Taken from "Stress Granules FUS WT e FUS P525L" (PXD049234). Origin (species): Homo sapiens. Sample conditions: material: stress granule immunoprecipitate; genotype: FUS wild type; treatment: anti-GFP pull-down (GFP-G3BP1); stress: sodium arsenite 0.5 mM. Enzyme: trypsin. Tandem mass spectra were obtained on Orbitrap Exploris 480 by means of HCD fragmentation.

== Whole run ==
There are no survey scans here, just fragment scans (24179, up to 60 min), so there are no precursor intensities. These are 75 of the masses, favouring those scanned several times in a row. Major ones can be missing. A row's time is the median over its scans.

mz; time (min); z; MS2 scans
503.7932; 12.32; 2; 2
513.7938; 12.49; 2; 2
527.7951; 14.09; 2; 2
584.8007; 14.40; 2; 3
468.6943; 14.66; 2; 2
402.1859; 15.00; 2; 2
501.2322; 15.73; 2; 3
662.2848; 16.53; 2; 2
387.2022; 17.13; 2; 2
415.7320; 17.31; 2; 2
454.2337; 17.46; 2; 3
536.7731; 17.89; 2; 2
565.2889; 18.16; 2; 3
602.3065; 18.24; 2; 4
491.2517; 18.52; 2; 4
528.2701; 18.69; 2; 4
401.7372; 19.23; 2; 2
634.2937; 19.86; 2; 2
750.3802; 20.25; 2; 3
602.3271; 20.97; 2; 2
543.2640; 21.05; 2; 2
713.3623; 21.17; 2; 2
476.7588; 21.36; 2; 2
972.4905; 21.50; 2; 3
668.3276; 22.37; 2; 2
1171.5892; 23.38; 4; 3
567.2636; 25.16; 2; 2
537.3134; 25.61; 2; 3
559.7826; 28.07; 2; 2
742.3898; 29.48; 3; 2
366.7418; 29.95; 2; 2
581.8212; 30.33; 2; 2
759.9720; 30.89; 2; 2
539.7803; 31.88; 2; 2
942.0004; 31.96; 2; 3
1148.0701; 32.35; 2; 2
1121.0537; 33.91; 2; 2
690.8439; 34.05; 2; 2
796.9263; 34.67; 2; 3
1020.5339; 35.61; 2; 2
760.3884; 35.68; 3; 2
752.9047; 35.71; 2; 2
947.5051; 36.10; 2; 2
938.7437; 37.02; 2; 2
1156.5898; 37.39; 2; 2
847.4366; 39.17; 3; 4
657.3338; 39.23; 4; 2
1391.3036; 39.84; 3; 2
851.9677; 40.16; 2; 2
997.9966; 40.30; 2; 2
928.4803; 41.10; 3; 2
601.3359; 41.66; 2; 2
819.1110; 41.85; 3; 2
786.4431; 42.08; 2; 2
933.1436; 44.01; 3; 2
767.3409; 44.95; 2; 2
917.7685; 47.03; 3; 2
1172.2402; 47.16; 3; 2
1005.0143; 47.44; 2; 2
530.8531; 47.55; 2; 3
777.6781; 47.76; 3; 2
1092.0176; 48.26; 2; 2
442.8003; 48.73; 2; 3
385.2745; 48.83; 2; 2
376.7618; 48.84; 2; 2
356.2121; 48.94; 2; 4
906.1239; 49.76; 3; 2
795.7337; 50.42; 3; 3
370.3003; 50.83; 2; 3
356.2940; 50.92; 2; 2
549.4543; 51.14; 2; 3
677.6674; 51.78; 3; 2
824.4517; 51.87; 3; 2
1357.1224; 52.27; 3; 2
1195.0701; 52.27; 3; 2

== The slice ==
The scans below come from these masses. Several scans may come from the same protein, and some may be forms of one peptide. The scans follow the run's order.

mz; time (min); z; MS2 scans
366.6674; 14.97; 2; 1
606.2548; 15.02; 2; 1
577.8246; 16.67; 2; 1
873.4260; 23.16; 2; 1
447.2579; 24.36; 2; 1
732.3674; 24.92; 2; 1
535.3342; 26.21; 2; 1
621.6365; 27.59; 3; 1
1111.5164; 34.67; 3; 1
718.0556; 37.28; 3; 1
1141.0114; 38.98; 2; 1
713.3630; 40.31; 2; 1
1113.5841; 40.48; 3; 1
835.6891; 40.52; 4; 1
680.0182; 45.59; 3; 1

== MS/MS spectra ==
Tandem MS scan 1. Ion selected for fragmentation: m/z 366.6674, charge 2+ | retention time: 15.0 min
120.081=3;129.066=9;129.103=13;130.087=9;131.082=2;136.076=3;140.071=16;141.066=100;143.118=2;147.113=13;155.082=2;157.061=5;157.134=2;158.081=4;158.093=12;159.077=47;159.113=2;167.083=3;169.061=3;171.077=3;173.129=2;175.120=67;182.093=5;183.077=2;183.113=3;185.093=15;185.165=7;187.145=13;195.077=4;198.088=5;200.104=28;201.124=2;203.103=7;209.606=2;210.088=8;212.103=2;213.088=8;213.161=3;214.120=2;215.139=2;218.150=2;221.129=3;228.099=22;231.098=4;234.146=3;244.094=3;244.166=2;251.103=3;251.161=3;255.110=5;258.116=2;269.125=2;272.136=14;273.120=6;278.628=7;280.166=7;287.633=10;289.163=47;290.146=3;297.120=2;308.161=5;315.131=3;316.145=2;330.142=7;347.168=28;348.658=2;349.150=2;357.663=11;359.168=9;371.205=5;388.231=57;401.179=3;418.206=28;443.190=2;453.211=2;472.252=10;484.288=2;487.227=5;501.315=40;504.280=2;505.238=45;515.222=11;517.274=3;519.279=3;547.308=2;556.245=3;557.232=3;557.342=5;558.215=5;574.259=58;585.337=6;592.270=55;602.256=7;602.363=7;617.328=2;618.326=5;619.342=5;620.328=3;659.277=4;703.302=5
Matched peaks:
158.093,y1-NH3
175.120,y1
209.606,y4++
244.094,b3
272.136,y2-H2O
273.120,y2-NH3
290.146,y2
297.120,b4-H2O
315.131,b4
330.142,y3-NH3
347.168,y3
357.663,prec-H2O++
401.179,y4-NH3
418.206,y4
443.190,b6
558.215,b7
Matches:
1) DGAAAGDR: 0.98
Protein: Gap junction gamma-2 protein (GJC2, Q5T442)

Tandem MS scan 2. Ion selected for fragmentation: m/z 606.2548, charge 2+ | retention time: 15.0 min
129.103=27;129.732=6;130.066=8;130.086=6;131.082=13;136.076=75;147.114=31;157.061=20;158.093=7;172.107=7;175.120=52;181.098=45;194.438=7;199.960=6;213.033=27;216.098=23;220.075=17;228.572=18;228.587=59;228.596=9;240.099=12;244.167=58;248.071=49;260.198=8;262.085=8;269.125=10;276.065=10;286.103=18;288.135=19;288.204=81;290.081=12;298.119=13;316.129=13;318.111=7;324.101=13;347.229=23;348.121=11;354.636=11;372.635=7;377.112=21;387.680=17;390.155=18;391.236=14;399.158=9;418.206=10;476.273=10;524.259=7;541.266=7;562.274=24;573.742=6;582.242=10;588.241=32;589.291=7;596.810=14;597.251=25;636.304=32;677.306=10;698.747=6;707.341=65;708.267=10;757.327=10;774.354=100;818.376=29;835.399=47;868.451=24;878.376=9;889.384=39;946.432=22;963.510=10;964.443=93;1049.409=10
Matched peaks:
129.103,y1-H2O
130.086,y1-NH3
147.114,y1
220.075,a2
248.071,b2
260.198,y2
347.229,y3
377.112,b3
418.206,y7++
476.273,y4
597.251,prec-H2O++
636.304,y5
707.341,y6
818.376,y7-NH3
835.399,y7
946.432,y8-H2O
964.443,y8
Matches:
1) SC(cam)EQAC(cam)ESLK: 0.99
Protein: Probable helicase with zinc finger domain (HELZ, P42694)

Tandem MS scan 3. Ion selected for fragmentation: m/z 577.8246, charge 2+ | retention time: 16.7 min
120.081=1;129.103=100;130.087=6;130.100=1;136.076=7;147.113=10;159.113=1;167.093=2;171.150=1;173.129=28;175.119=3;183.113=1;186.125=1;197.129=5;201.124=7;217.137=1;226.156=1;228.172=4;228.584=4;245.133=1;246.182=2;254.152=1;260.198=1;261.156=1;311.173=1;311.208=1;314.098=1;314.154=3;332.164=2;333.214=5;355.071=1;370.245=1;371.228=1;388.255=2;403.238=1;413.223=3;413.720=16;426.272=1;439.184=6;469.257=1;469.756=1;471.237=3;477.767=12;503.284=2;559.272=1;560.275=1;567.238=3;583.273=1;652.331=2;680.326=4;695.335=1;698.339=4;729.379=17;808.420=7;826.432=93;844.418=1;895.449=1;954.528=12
Matched peaks:
129.103,y1-H2O
130.087,y1-NH3
147.113,y1
173.129,a2
183.113,b2-H2O
201.124,b2
226.156,internal KP
228.172,internal VK
260.198,y2
311.208,b3-H2O
370.245,y3-H2O
371.228,y3-NH3
388.255,y3
413.720,y7++
426.272,b4
439.184,internal PPED
469.257,y8-NH3++
469.756,y8-NH3++ 13C
477.767,y8++
503.284,y4
583.273,internal PEDQL
680.326,internal PPEDQL
729.379,y6
808.420,y7-H2O
826.432,y7
895.449,b8
954.528,y8
Matches:
1) TVKPPEDQLK: 0.99
Protein: Probable helicase with zinc finger domain (HELZ, P42694)

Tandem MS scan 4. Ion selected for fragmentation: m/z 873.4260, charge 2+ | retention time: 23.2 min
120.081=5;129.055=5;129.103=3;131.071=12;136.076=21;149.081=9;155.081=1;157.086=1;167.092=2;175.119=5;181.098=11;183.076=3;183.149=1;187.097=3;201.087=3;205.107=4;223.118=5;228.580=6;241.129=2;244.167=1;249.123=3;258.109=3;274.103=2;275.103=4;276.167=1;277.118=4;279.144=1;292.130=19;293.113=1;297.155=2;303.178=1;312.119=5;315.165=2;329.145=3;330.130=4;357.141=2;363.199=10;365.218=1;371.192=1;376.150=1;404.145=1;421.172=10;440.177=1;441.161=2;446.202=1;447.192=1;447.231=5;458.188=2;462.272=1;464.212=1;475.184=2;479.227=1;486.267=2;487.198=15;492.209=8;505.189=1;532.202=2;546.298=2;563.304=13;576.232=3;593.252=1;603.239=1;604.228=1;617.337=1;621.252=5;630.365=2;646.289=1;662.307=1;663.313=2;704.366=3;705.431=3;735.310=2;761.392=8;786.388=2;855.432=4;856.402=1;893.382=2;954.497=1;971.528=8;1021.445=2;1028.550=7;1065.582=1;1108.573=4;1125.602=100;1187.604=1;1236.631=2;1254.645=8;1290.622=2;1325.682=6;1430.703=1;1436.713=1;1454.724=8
Matched peaks:
136.076,immonium Y
155.081,internal PG
175.119,y1
183.076,internal EA-H2O
201.087,internal EA
258.109,internal QE
275.103,b2-NH3
292.130,b2
303.178,y2
312.119,internal EAE-H2O
315.165,internal GSAV
329.145,internal QEA
330.130,internal EAE
365.218,internal PGPL
404.145,b3-NH3
421.172,b3
447.231,y4
458.188,internal QEAE
464.212,a4
475.184,b4-NH3
486.267,y10++
492.209,b4
546.298,y5
563.304,y12++
603.239,b5-H2O
604.228,b5-NH3
617.337,y6
621.252,b5
704.366,y7
761.392,y8
954.497,y10-NH3
971.528,y10
1028.550,y11
1108.573,y12-NH3
1125.602,y12
1236.631,y13-H2O
1254.645,y13
1325.682,y14
1436.713,y15-H2O
1454.724,y15
Matches:
1) YQEAEPGPLGSAVGSQR: 0.99
Protein: Splicing regulator ARVCF (ARVCF, O00192)

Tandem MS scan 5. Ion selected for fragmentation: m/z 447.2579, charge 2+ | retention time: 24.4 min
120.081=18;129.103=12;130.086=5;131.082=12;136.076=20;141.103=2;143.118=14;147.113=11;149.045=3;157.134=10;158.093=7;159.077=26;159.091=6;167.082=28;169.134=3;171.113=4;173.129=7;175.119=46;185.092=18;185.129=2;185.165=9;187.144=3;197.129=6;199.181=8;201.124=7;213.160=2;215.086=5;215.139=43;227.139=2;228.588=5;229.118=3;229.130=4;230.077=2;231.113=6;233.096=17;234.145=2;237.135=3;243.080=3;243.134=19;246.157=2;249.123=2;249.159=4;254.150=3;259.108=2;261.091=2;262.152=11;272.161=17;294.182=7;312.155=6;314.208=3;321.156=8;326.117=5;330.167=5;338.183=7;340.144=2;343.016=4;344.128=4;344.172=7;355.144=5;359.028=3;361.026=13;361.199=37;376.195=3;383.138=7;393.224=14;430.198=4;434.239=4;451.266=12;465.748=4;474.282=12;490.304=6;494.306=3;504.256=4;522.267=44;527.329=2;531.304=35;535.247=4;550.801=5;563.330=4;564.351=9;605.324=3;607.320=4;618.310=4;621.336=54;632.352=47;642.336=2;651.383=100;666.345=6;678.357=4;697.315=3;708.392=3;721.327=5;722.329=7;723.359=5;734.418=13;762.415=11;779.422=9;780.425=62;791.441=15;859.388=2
Matched peaks:
136.076,immonium Y
158.093,y1-NH3
175.119,y1
215.139,a2
243.134,b2
312.155,b3-H2O
314.208,internal SLL
321.156,y2-NH3
330.167,b3
338.183,y2
434.239,y3-NH3
451.266,y3
564.351,y4
651.383,y5
762.415,y6-H2O
780.425,y6
Matches:
1) IESLLYR: 0.99
Protein: Probable helicase with zinc finger domain (HELZ, P42694)

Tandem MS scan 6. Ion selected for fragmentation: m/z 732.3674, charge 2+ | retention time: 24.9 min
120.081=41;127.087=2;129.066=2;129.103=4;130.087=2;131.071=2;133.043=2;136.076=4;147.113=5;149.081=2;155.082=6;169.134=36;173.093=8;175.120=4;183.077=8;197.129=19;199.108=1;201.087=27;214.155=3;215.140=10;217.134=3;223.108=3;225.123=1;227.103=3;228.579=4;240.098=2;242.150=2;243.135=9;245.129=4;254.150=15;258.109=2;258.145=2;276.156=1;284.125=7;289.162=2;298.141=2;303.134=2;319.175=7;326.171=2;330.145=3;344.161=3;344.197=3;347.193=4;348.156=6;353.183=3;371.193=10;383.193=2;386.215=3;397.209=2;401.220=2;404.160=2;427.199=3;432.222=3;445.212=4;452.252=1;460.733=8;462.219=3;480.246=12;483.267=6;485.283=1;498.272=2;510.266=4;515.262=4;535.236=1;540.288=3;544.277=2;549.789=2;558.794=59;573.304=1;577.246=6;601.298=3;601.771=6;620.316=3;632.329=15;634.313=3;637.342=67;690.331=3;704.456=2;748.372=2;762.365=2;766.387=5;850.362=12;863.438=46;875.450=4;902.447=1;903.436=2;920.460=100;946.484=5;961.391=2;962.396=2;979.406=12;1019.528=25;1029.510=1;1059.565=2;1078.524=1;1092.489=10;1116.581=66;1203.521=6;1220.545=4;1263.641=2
Matched peaks:
120.081,immonium F
127.087,internal GP-CO
155.082,internal GP
169.134,internal PV-CO
173.093,a2
175.120,y1
183.077,b2-H2O
197.129,internal PV
199.108,internal PE-CO
201.087,b2
217.134,internal FP-CO
227.103,internal PE
245.129,internal FP
254.150,internal PVG
284.125,internal GPE
289.162,y3
319.175,y7++
330.145,b3-H2O
344.197,internal FPV
348.156,b3
383.193,internal VGPE
386.215,y4
401.220,internal FPVG
427.199,b4-H2O
432.222,y9++
445.212,b4
460.733,y10++
480.246,internal PVGPE
483.267,y5
510.266,y11++
540.288,y6
544.277,b5
549.789,y12-H2O++
558.794,y12++
573.304,a6
601.298,b6
620.316,y7-NH3
632.329,y13++
637.342,y7
748.372,y8-H2O
766.387,y8
863.438,y9
902.447,y10-H2O
903.436,y10-NH3
920.460,y10
1019.528,y11
1078.524,b11
1116.581,y12
1263.641,y13
Matches:
1) EAFPVGPEPGPPGGR: 0.99
Protein: Splicing regulator ARVCF (ARVCF, O00192)

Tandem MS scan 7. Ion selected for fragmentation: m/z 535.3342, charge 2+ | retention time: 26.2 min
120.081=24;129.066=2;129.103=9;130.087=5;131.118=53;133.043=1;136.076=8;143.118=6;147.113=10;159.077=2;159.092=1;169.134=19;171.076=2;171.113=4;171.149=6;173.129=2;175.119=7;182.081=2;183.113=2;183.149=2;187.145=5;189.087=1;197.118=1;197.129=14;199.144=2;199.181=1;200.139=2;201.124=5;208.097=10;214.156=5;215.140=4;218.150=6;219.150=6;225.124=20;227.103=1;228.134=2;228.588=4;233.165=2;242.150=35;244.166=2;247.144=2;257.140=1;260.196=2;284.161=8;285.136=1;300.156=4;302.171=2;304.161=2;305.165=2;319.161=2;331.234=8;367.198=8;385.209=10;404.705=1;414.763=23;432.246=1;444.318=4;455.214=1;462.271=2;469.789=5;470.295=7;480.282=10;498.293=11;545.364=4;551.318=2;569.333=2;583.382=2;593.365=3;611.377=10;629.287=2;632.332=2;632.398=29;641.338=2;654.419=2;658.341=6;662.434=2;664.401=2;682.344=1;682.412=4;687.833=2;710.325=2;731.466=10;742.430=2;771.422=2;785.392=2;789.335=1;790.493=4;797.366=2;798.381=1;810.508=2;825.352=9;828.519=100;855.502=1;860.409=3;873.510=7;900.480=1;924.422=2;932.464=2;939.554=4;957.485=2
Matched peaks:
129.103,y1-H2O
130.087,y1-NH3
147.113,y1
169.134,internal PV-CO
171.076,internal ST-H2O
187.145,internal TI-CO
189.087,internal ST
197.129,internal PV
200.139,y2-H2O
201.124,y2-NH3
214.156,a2
215.140,internal TI
218.150,y2
225.124,b2-NH3
242.150,b2
284.161,internal PVS
302.171,internal STI
331.234,y3
385.209,internal PVST
414.763,y8++
444.318,y4
469.789,y9-H2O++
498.293,internal PVSTI
545.364,y5
611.377,internal PVSTIL
632.398,y6
731.466,y7
810.508,y8-H2O
828.519,y8
939.554,y9-NH3
Matches:
1) LQPVSTILAK: 0.99
Protein: Probable helicase with zinc finger domain (HELZ, P42694)

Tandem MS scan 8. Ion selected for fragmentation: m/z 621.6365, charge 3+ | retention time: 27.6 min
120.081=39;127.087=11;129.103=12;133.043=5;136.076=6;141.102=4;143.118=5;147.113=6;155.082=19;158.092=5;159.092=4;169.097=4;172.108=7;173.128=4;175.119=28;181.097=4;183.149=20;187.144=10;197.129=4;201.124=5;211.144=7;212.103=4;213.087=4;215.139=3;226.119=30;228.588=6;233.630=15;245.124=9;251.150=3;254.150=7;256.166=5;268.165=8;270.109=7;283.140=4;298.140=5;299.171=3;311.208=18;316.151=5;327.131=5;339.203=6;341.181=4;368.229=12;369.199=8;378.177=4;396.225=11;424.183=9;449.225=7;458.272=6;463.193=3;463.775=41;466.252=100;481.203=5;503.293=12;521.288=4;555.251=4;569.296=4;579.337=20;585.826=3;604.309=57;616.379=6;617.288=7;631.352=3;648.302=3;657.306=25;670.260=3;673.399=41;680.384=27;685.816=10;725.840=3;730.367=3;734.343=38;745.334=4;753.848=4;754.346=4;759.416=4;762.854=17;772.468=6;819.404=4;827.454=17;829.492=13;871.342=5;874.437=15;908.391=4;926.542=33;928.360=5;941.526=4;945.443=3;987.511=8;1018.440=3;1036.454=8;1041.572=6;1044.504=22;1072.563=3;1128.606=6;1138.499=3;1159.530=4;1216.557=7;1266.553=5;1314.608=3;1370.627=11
Matched peaks:
120.081,immonium F
127.087,internal GP-CO
133.043,immonium C(cam)
155.082,internal GP
158.092,y1-NH3
175.119,y1
183.149,internal PL-CO
187.144,internal TL-CO
197.129,internal TL-H2O
211.144,internal PL
212.103,internal GPG
215.139,internal TL
226.119,b3
233.630,y4++
268.165,internal GPL
270.109,internal PGD
311.208,a4
327.131,internal GPGD
339.203,b4
368.229,a5
369.199,y3
396.225,b5
424.183,internal PGPGD
449.225,y4-NH3
466.252,y4
481.203,internal PGPGDG
579.337,y5
648.302,y12-H2O++
657.306,y12++
680.384,y6
685.816,y13++
734.343,y14++
753.848,y15-H2O++
754.346,y15-NH3++
762.854,y15++
819.404,b10
827.454,y7
1018.440,b12-H2O
1036.454,b12
1044.504,y9
1159.530,y10
1216.557,y11
1266.553,b14-H2O
1370.627,y13
Matches:
1) AGPLGPGPGDGC(cam)FTLPGHR: 0.99
Protein: Splicing regulator ARVCF (ARVCF, O00192)

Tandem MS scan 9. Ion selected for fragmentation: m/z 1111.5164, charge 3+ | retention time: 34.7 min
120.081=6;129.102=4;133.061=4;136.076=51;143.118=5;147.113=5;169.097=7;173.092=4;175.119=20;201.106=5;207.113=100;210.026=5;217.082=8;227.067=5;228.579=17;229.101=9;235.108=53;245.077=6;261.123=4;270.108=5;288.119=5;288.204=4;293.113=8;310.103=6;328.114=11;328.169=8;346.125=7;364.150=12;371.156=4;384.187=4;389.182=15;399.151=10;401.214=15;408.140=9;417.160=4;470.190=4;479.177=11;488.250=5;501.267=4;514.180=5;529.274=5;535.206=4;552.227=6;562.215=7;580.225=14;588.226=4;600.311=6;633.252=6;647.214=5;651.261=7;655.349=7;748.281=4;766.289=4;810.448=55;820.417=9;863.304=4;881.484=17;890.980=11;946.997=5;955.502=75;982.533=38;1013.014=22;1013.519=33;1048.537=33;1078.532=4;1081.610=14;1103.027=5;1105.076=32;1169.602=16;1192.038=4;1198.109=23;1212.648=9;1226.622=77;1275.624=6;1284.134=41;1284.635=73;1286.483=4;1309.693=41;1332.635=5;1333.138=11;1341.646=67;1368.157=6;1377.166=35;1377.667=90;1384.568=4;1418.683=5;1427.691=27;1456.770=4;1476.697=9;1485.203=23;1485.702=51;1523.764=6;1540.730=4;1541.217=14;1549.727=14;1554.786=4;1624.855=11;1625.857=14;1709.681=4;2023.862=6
Matched peaks:
120.081,immonium F
136.076,immonium Y
169.097,internal PA
173.092,internal TA
175.119,y1
201.106,internal PM-CO
207.113,a2
217.082,internal DT
227.067,internal ED-H2O
229.101,internal PM
235.108,b2
245.077,internal ED
270.108,internal DTA-H2O
288.119,internal DTA
293.113,internal YE
328.114,internal EDT-H2O
328.169,internal PMV
346.125,internal EDT
364.150,b3
384.187,y3-NH3
401.214,y3
408.140,internal YED
417.160,internal EDTA
479.177,b4
529.274,y4
552.227,a5
562.215,b5-H2O
580.225,b5
600.311,y5
633.252,b6-H2O
651.261,b6
655.349,y12++
748.281,b7-H2O
766.289,b7
810.448,y7
863.304,b8-H2O
881.484,y8
890.980,y16++
946.997,y17-NH3++
955.502,y17++
982.533,y9
1013.014,y18++
1013.519,y18++ 13C
1048.537,y19++
1081.610,y10
1105.076,y20++
1169.602,y21++
1198.109,y22++
1212.648,y11
1226.622,y23++
1275.624,y24-NH3++
1284.134,y24++
1284.635,y24++ 13C
1309.693,y12
1332.635,y25-H2O++
1333.138,y25-NH3++
1341.646,y25++
1368.157,y26-H2O++
1377.166,y26++
1377.667,y26++ 13C
1418.683,y27-H2O++
1427.691,y27++
1456.770,y13
1476.697,y28-NH3++
1485.203,y28++
1485.702,y28++ 13C
1540.730,y29-H2O++
1541.217,y29-NH3++
1549.727,y29++
1624.855,y15
1625.857,y15 13C
2023.862,b19
Matches:
1) AYEDTADDGGELADERPAFPMVTAPLAQPER: 0.99
Protein: Splicing regulator ARVCF (ARVCF, O00192)

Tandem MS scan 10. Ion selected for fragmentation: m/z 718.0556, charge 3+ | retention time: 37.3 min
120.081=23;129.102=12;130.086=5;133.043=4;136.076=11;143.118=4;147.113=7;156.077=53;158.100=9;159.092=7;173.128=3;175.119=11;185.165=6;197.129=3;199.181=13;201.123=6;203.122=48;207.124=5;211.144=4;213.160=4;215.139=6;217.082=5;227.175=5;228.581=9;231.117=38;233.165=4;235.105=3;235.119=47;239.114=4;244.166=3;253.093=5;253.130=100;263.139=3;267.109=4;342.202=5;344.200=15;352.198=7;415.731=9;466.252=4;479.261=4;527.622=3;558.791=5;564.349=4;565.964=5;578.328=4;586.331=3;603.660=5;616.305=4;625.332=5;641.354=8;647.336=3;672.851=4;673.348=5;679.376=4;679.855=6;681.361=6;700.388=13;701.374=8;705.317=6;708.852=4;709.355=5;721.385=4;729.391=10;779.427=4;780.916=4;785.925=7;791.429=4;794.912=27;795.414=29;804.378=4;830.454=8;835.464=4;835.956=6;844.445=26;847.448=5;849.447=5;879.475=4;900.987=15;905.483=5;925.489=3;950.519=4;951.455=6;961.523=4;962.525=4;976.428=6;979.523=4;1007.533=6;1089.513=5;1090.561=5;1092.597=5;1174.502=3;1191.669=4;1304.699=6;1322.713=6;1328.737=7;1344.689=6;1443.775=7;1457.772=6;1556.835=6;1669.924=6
Matched peaks:
156.077,y1
185.165,internal VI-CO
197.129,internal VP
199.181,internal II-CO
203.122,a2
213.160,internal VI
215.139,internal TL
227.175,internal II
231.117,b2
235.119,y2-H2O
239.114,internal TH
253.093,internal DH
253.130,y2
267.109,internal HE
342.202,internal IID
344.200,b3
352.198,y3
415.731,y7++
466.252,y8++
479.261,internal IIDH
564.349,y5
603.660,y16+++
641.354,y17+++
721.385,b13-H2O++
794.912,b14++
795.414,b14++ 13C
830.454,y7
844.445,b15++
879.475,b8
900.987,b16++
950.519,b17++
961.523,y17++
1007.533,b9
1090.561,b10-H2O
1304.699,b12-H2O
1322.713,b12
Matches:
1) MVIIDHGLQTLTHEVIVPH: 0.99
Protein: Splicing regulator ARVCF (ARVCF, O00192)

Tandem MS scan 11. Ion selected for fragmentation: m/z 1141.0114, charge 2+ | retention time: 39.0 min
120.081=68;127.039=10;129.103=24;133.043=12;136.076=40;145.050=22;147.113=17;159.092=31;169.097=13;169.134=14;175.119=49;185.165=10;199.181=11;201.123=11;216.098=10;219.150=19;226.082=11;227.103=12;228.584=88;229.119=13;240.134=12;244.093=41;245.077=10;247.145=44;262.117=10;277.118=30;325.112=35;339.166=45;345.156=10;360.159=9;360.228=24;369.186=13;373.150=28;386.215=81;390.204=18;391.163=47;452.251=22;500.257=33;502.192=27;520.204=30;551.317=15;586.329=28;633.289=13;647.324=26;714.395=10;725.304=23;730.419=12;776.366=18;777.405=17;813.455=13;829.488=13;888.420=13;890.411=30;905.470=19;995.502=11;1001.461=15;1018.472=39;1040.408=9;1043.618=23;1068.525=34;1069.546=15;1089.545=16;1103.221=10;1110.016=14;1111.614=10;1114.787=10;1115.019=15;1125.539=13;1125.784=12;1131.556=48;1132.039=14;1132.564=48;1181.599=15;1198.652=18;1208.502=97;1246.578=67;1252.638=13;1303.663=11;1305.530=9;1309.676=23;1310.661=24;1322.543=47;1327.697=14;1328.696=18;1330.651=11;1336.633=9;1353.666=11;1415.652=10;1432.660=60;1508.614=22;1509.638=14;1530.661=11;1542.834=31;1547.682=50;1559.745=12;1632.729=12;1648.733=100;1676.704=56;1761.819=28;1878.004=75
Matched peaks:
120.081,immonium F
159.092,immonium W
175.119,y1
216.098,a2
226.082,b2-H2O
244.093,b2
369.186,y3-NH3
373.150,b3-H2O
386.215,y3
390.204,internal FEI
391.163,b3
500.257,y4
502.192,b4-H2O
520.204,b4
633.289,b5
647.324,y5
776.366,y6
890.411,y7
1018.472,y8
1131.556,y9
1132.564,y9 13C
1246.578,y10
1432.660,y11
1530.661,y12-NH3
1547.682,y12
1648.733,y13
1761.819,y14
Matches:
1) ENFEITDWDLQNEFNPNR: 0.99
Protein: Tuftelin-interacting protein 11 (TFIP11, Q9UBB9)

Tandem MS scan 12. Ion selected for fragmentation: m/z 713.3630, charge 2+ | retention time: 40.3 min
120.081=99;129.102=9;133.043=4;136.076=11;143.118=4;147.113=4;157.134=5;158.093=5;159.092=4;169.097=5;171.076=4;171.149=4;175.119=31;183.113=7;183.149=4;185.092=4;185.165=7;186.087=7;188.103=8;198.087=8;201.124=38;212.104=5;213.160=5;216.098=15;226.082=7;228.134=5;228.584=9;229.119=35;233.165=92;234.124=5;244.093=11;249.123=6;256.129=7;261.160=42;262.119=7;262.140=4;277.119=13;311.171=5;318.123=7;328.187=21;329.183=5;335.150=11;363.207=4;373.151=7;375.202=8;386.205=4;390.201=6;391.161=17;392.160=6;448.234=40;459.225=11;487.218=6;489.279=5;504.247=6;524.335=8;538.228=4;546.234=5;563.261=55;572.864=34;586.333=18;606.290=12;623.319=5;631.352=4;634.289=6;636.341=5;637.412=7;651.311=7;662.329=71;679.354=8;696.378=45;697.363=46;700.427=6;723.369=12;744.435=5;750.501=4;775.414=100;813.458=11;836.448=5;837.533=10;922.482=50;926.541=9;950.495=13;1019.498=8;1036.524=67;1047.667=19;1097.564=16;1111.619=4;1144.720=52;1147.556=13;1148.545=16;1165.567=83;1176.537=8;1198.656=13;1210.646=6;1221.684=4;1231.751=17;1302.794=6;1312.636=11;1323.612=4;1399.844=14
Matched peaks:
120.081,immonium F
133.043,immonium C(cam)
158.093,y1-NH3
175.119,y1
185.165,internal LV-CO
201.124,internal DI-CO
213.160,internal LV
216.098,internal EN-CO
226.082,internal EN-H2O
229.119,internal DI
233.165,a2
234.124,internal NF-CO
244.093,internal EN
249.123,internal FE-CO
261.160,b2
262.119,internal NF
277.119,internal FE
318.123,y2-NH3
328.187,internal LVD
335.150,y2
373.151,internal FEN-H2O
375.202,internal NFL
390.201,b3
391.161,internal FEN
448.234,y3
487.218,b4-NH3
504.247,b4
538.228,internal FENF
546.234,y4-NH3
563.261,y4
623.319,a5
634.289,b5-NH3
651.311,b5
662.329,y5
775.414,y6
922.482,y7
1019.498,y8-NH3
1036.524,y8
1147.556,y9-H2O
1148.545,y9-NH3
1165.567,y9
1312.636,y10
Matches:
1) LFENFLVDIC(cam)R: 0.99
Protein: Inositol 1,4,5-trisphosphate-gated calcium channel ITPR1 (ITPR1, Q14643)

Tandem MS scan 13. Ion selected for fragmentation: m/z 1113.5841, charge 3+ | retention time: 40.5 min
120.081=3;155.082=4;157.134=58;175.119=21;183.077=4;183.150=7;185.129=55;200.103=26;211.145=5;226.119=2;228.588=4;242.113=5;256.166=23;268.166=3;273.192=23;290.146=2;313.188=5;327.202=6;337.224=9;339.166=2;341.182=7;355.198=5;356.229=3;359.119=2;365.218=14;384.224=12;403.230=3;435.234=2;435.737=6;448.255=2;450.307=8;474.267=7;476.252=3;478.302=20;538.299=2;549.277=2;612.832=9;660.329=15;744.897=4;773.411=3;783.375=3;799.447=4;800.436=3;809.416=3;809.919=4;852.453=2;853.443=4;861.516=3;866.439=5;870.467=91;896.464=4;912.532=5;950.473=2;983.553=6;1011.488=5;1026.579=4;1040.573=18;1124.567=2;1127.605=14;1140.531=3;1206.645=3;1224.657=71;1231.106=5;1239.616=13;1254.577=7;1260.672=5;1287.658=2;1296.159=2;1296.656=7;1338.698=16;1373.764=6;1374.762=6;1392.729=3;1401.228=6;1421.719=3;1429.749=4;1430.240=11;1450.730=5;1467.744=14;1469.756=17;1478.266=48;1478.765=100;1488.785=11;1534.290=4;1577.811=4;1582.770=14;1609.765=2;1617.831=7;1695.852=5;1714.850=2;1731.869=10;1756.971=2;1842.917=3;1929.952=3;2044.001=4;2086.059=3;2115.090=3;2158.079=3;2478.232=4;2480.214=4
Matched peaks:
120.081,immonium F
155.082,internal PG
157.134,a2
175.119,y1
183.150,internal PI-CO
185.129,b2
200.103,internal AQ
211.145,internal PI
226.119,internal QP
242.113,internal PSG
256.166,b3
268.166,internal GPI
290.146,y2
313.188,internal IAQ
355.198,internal PSGL
356.229,a4
359.119,internal DEN
365.218,internal PGPI
384.224,b4
403.230,y3
435.234,internal LPSH
435.737,y8++
474.267,y4
478.302,internal PGPIL
538.299,b6
549.277,internal PSHLN
612.832,y12++
660.329,y6
773.411,y7
783.375,y15-NH3++
852.453,y8-H2O
853.443,y8-NH3
861.516,b9
870.467,y8
983.553,y9
1040.573,y10
1127.605,y11
1206.645,y12-H2O
1224.657,y12
1231.106,y23-NH3++
1239.616,y23++
1296.159,y24++
1338.698,y13
1401.228,y26++
1429.749,y27++
1430.240,y27++ 13C
1467.744,y14
1469.756,y28-NH3++
1478.266,y28++
1478.765,y28++ 13C
1577.811,y30++
1582.770,y15
1695.852,y16
1756.971,b17
1842.917,y17
1929.952,y18
2044.001,y19
2115.090,b20
2478.232,y23
Matches:
1) AIAQPGPILPSHLNSFIDENPSGLPIGEALDR: 0.99
Protein: Probable helicase with zinc finger domain (HELZ, P42694)

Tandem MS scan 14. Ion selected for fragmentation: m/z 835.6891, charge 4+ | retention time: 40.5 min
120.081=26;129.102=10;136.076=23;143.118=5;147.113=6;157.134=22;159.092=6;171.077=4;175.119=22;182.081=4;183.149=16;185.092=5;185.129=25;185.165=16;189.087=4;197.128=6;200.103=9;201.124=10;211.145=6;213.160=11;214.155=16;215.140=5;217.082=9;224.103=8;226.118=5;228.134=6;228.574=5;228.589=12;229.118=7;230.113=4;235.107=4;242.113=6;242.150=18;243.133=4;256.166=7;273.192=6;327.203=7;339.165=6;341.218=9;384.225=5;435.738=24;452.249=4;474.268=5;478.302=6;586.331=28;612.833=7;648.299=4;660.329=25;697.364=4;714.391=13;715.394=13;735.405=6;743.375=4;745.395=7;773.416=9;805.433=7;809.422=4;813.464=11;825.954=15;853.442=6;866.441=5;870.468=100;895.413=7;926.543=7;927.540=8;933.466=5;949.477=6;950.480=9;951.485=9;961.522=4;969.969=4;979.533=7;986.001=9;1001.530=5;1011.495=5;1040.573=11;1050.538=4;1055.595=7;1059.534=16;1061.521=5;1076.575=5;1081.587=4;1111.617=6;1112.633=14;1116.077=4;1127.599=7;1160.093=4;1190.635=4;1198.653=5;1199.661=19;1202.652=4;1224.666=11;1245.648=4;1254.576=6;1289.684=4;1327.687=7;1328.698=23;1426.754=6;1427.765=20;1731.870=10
Matched peaks:
120.081,immonium F
157.134,a2
175.119,y1
185.129,b2
224.103,internal PSG-H2O
242.113,internal PSG
256.166,b3
384.225,b4
435.738,y8++
452.249,internal PSGLP
474.268,y4
478.302,internal PGPIL
612.833,y12++
660.329,y6
773.416,y7
853.442,y8-NH3
870.468,y8
1040.573,y10
1127.599,y11
1224.666,y12
Matches:
1) AIAQPGPILPSHLNSFIDENPSGLPIGEALDR selected as M+1: 0.75
2) AIAQPGPILPSHLN(deam)SFIDENPSGLPIGEALDR: 0.10
Deamidation and a 13C precursor both add about 1 Da.
Protein: Probable helicase with zinc finger domain (HELZ, P42694)

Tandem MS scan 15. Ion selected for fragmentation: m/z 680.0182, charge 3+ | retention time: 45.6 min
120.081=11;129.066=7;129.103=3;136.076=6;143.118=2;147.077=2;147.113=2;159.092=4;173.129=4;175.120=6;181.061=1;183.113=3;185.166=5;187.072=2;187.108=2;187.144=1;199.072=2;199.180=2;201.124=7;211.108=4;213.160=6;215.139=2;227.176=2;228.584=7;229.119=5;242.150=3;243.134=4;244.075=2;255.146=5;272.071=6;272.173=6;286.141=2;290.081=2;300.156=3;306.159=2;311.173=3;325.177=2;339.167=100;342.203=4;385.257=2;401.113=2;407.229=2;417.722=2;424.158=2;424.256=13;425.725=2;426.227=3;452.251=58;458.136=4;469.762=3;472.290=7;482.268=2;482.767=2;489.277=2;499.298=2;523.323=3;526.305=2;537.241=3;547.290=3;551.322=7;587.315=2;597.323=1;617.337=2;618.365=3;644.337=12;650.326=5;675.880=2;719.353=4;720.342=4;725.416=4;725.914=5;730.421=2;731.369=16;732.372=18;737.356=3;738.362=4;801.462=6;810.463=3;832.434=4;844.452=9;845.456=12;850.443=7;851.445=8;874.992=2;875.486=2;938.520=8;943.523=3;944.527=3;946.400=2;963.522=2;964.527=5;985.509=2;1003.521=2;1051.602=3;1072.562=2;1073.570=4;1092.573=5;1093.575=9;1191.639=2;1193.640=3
Matched peaks:
175.120,y1
272.071,b2-H2O
290.081,b2
401.113,b3-H2O
458.136,b4-H2O
469.762,y9++
489.277,y5
526.305,y10++
617.337,y6
618.365,y12++
675.880,y13++
725.416,y14++
725.914,y14++ 13C
730.421,y7
801.462,y8
810.463,y16++
874.992,y17++
875.486,y17++ 13C
938.520,y9
1051.602,y10
Matches:
1) EC(cam)EGLVDALLHALQSAVGR: 0.90
Protein: Splicing regulator ARVCF (ARVCF, O00192)

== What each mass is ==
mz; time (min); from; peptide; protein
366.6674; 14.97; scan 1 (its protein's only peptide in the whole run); DGAAAGDR; GJC2 (rests on one peptide)
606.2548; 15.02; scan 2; SC(cam)EQAC(cam)ESLK; HELZ
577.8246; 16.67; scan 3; TVKPPEDQLK; HELZ
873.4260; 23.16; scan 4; YQEAEPGPLGSAVGSQR; ARVCF
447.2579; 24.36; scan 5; IESLLYR; HELZ
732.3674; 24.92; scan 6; EAFPVGPEPGPPGGR; ARVCF
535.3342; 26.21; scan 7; LQPVSTILAK; HELZ
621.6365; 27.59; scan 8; AGPLGPGPGDGC(cam)FTLPGHR; ARVCF
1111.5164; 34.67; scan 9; AYEDTADDGGELADERPAFPMVTAPLAQPER; ARVCF
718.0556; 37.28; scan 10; MVIIDHGLQTLTHEVIVPH; ARVCF
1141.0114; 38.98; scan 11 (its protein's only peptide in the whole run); ENFEITDWDLQNEFNPNR; TFIP11 (rests on one peptide)
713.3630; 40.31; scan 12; LFENFLVDIC(cam)R; ITPR1
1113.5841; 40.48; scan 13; AIAQPGPILPSHLNSFIDENPSGLPIGEALDR; HELZ
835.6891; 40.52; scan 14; AIAQPGPILPSHLNSFIDENPSGLPIGEALDR selected as M+1 (uncertain); HELZ
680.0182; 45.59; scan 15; EC(cam)EGLVDALLHALQSAVGR; ARVCF

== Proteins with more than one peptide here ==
- Scans 2, 3, 5, 7, 13 and 14: 5 peptides of Probable helicase with zinc finger domain (HELZ, P42694). These scans cover residues 9-18, 57-63, 108-117, 1467-1498 and 1836-1845 of its 1942 residues.
- Scans 4, 6, 8, 9, 10 and 15: 6 peptides of Splicing regulator ARVCF (ARVCF, O00192). These scans cover residues 215-248, 300-330, 479-497, 542-560 and 592-608 of its 962 residues.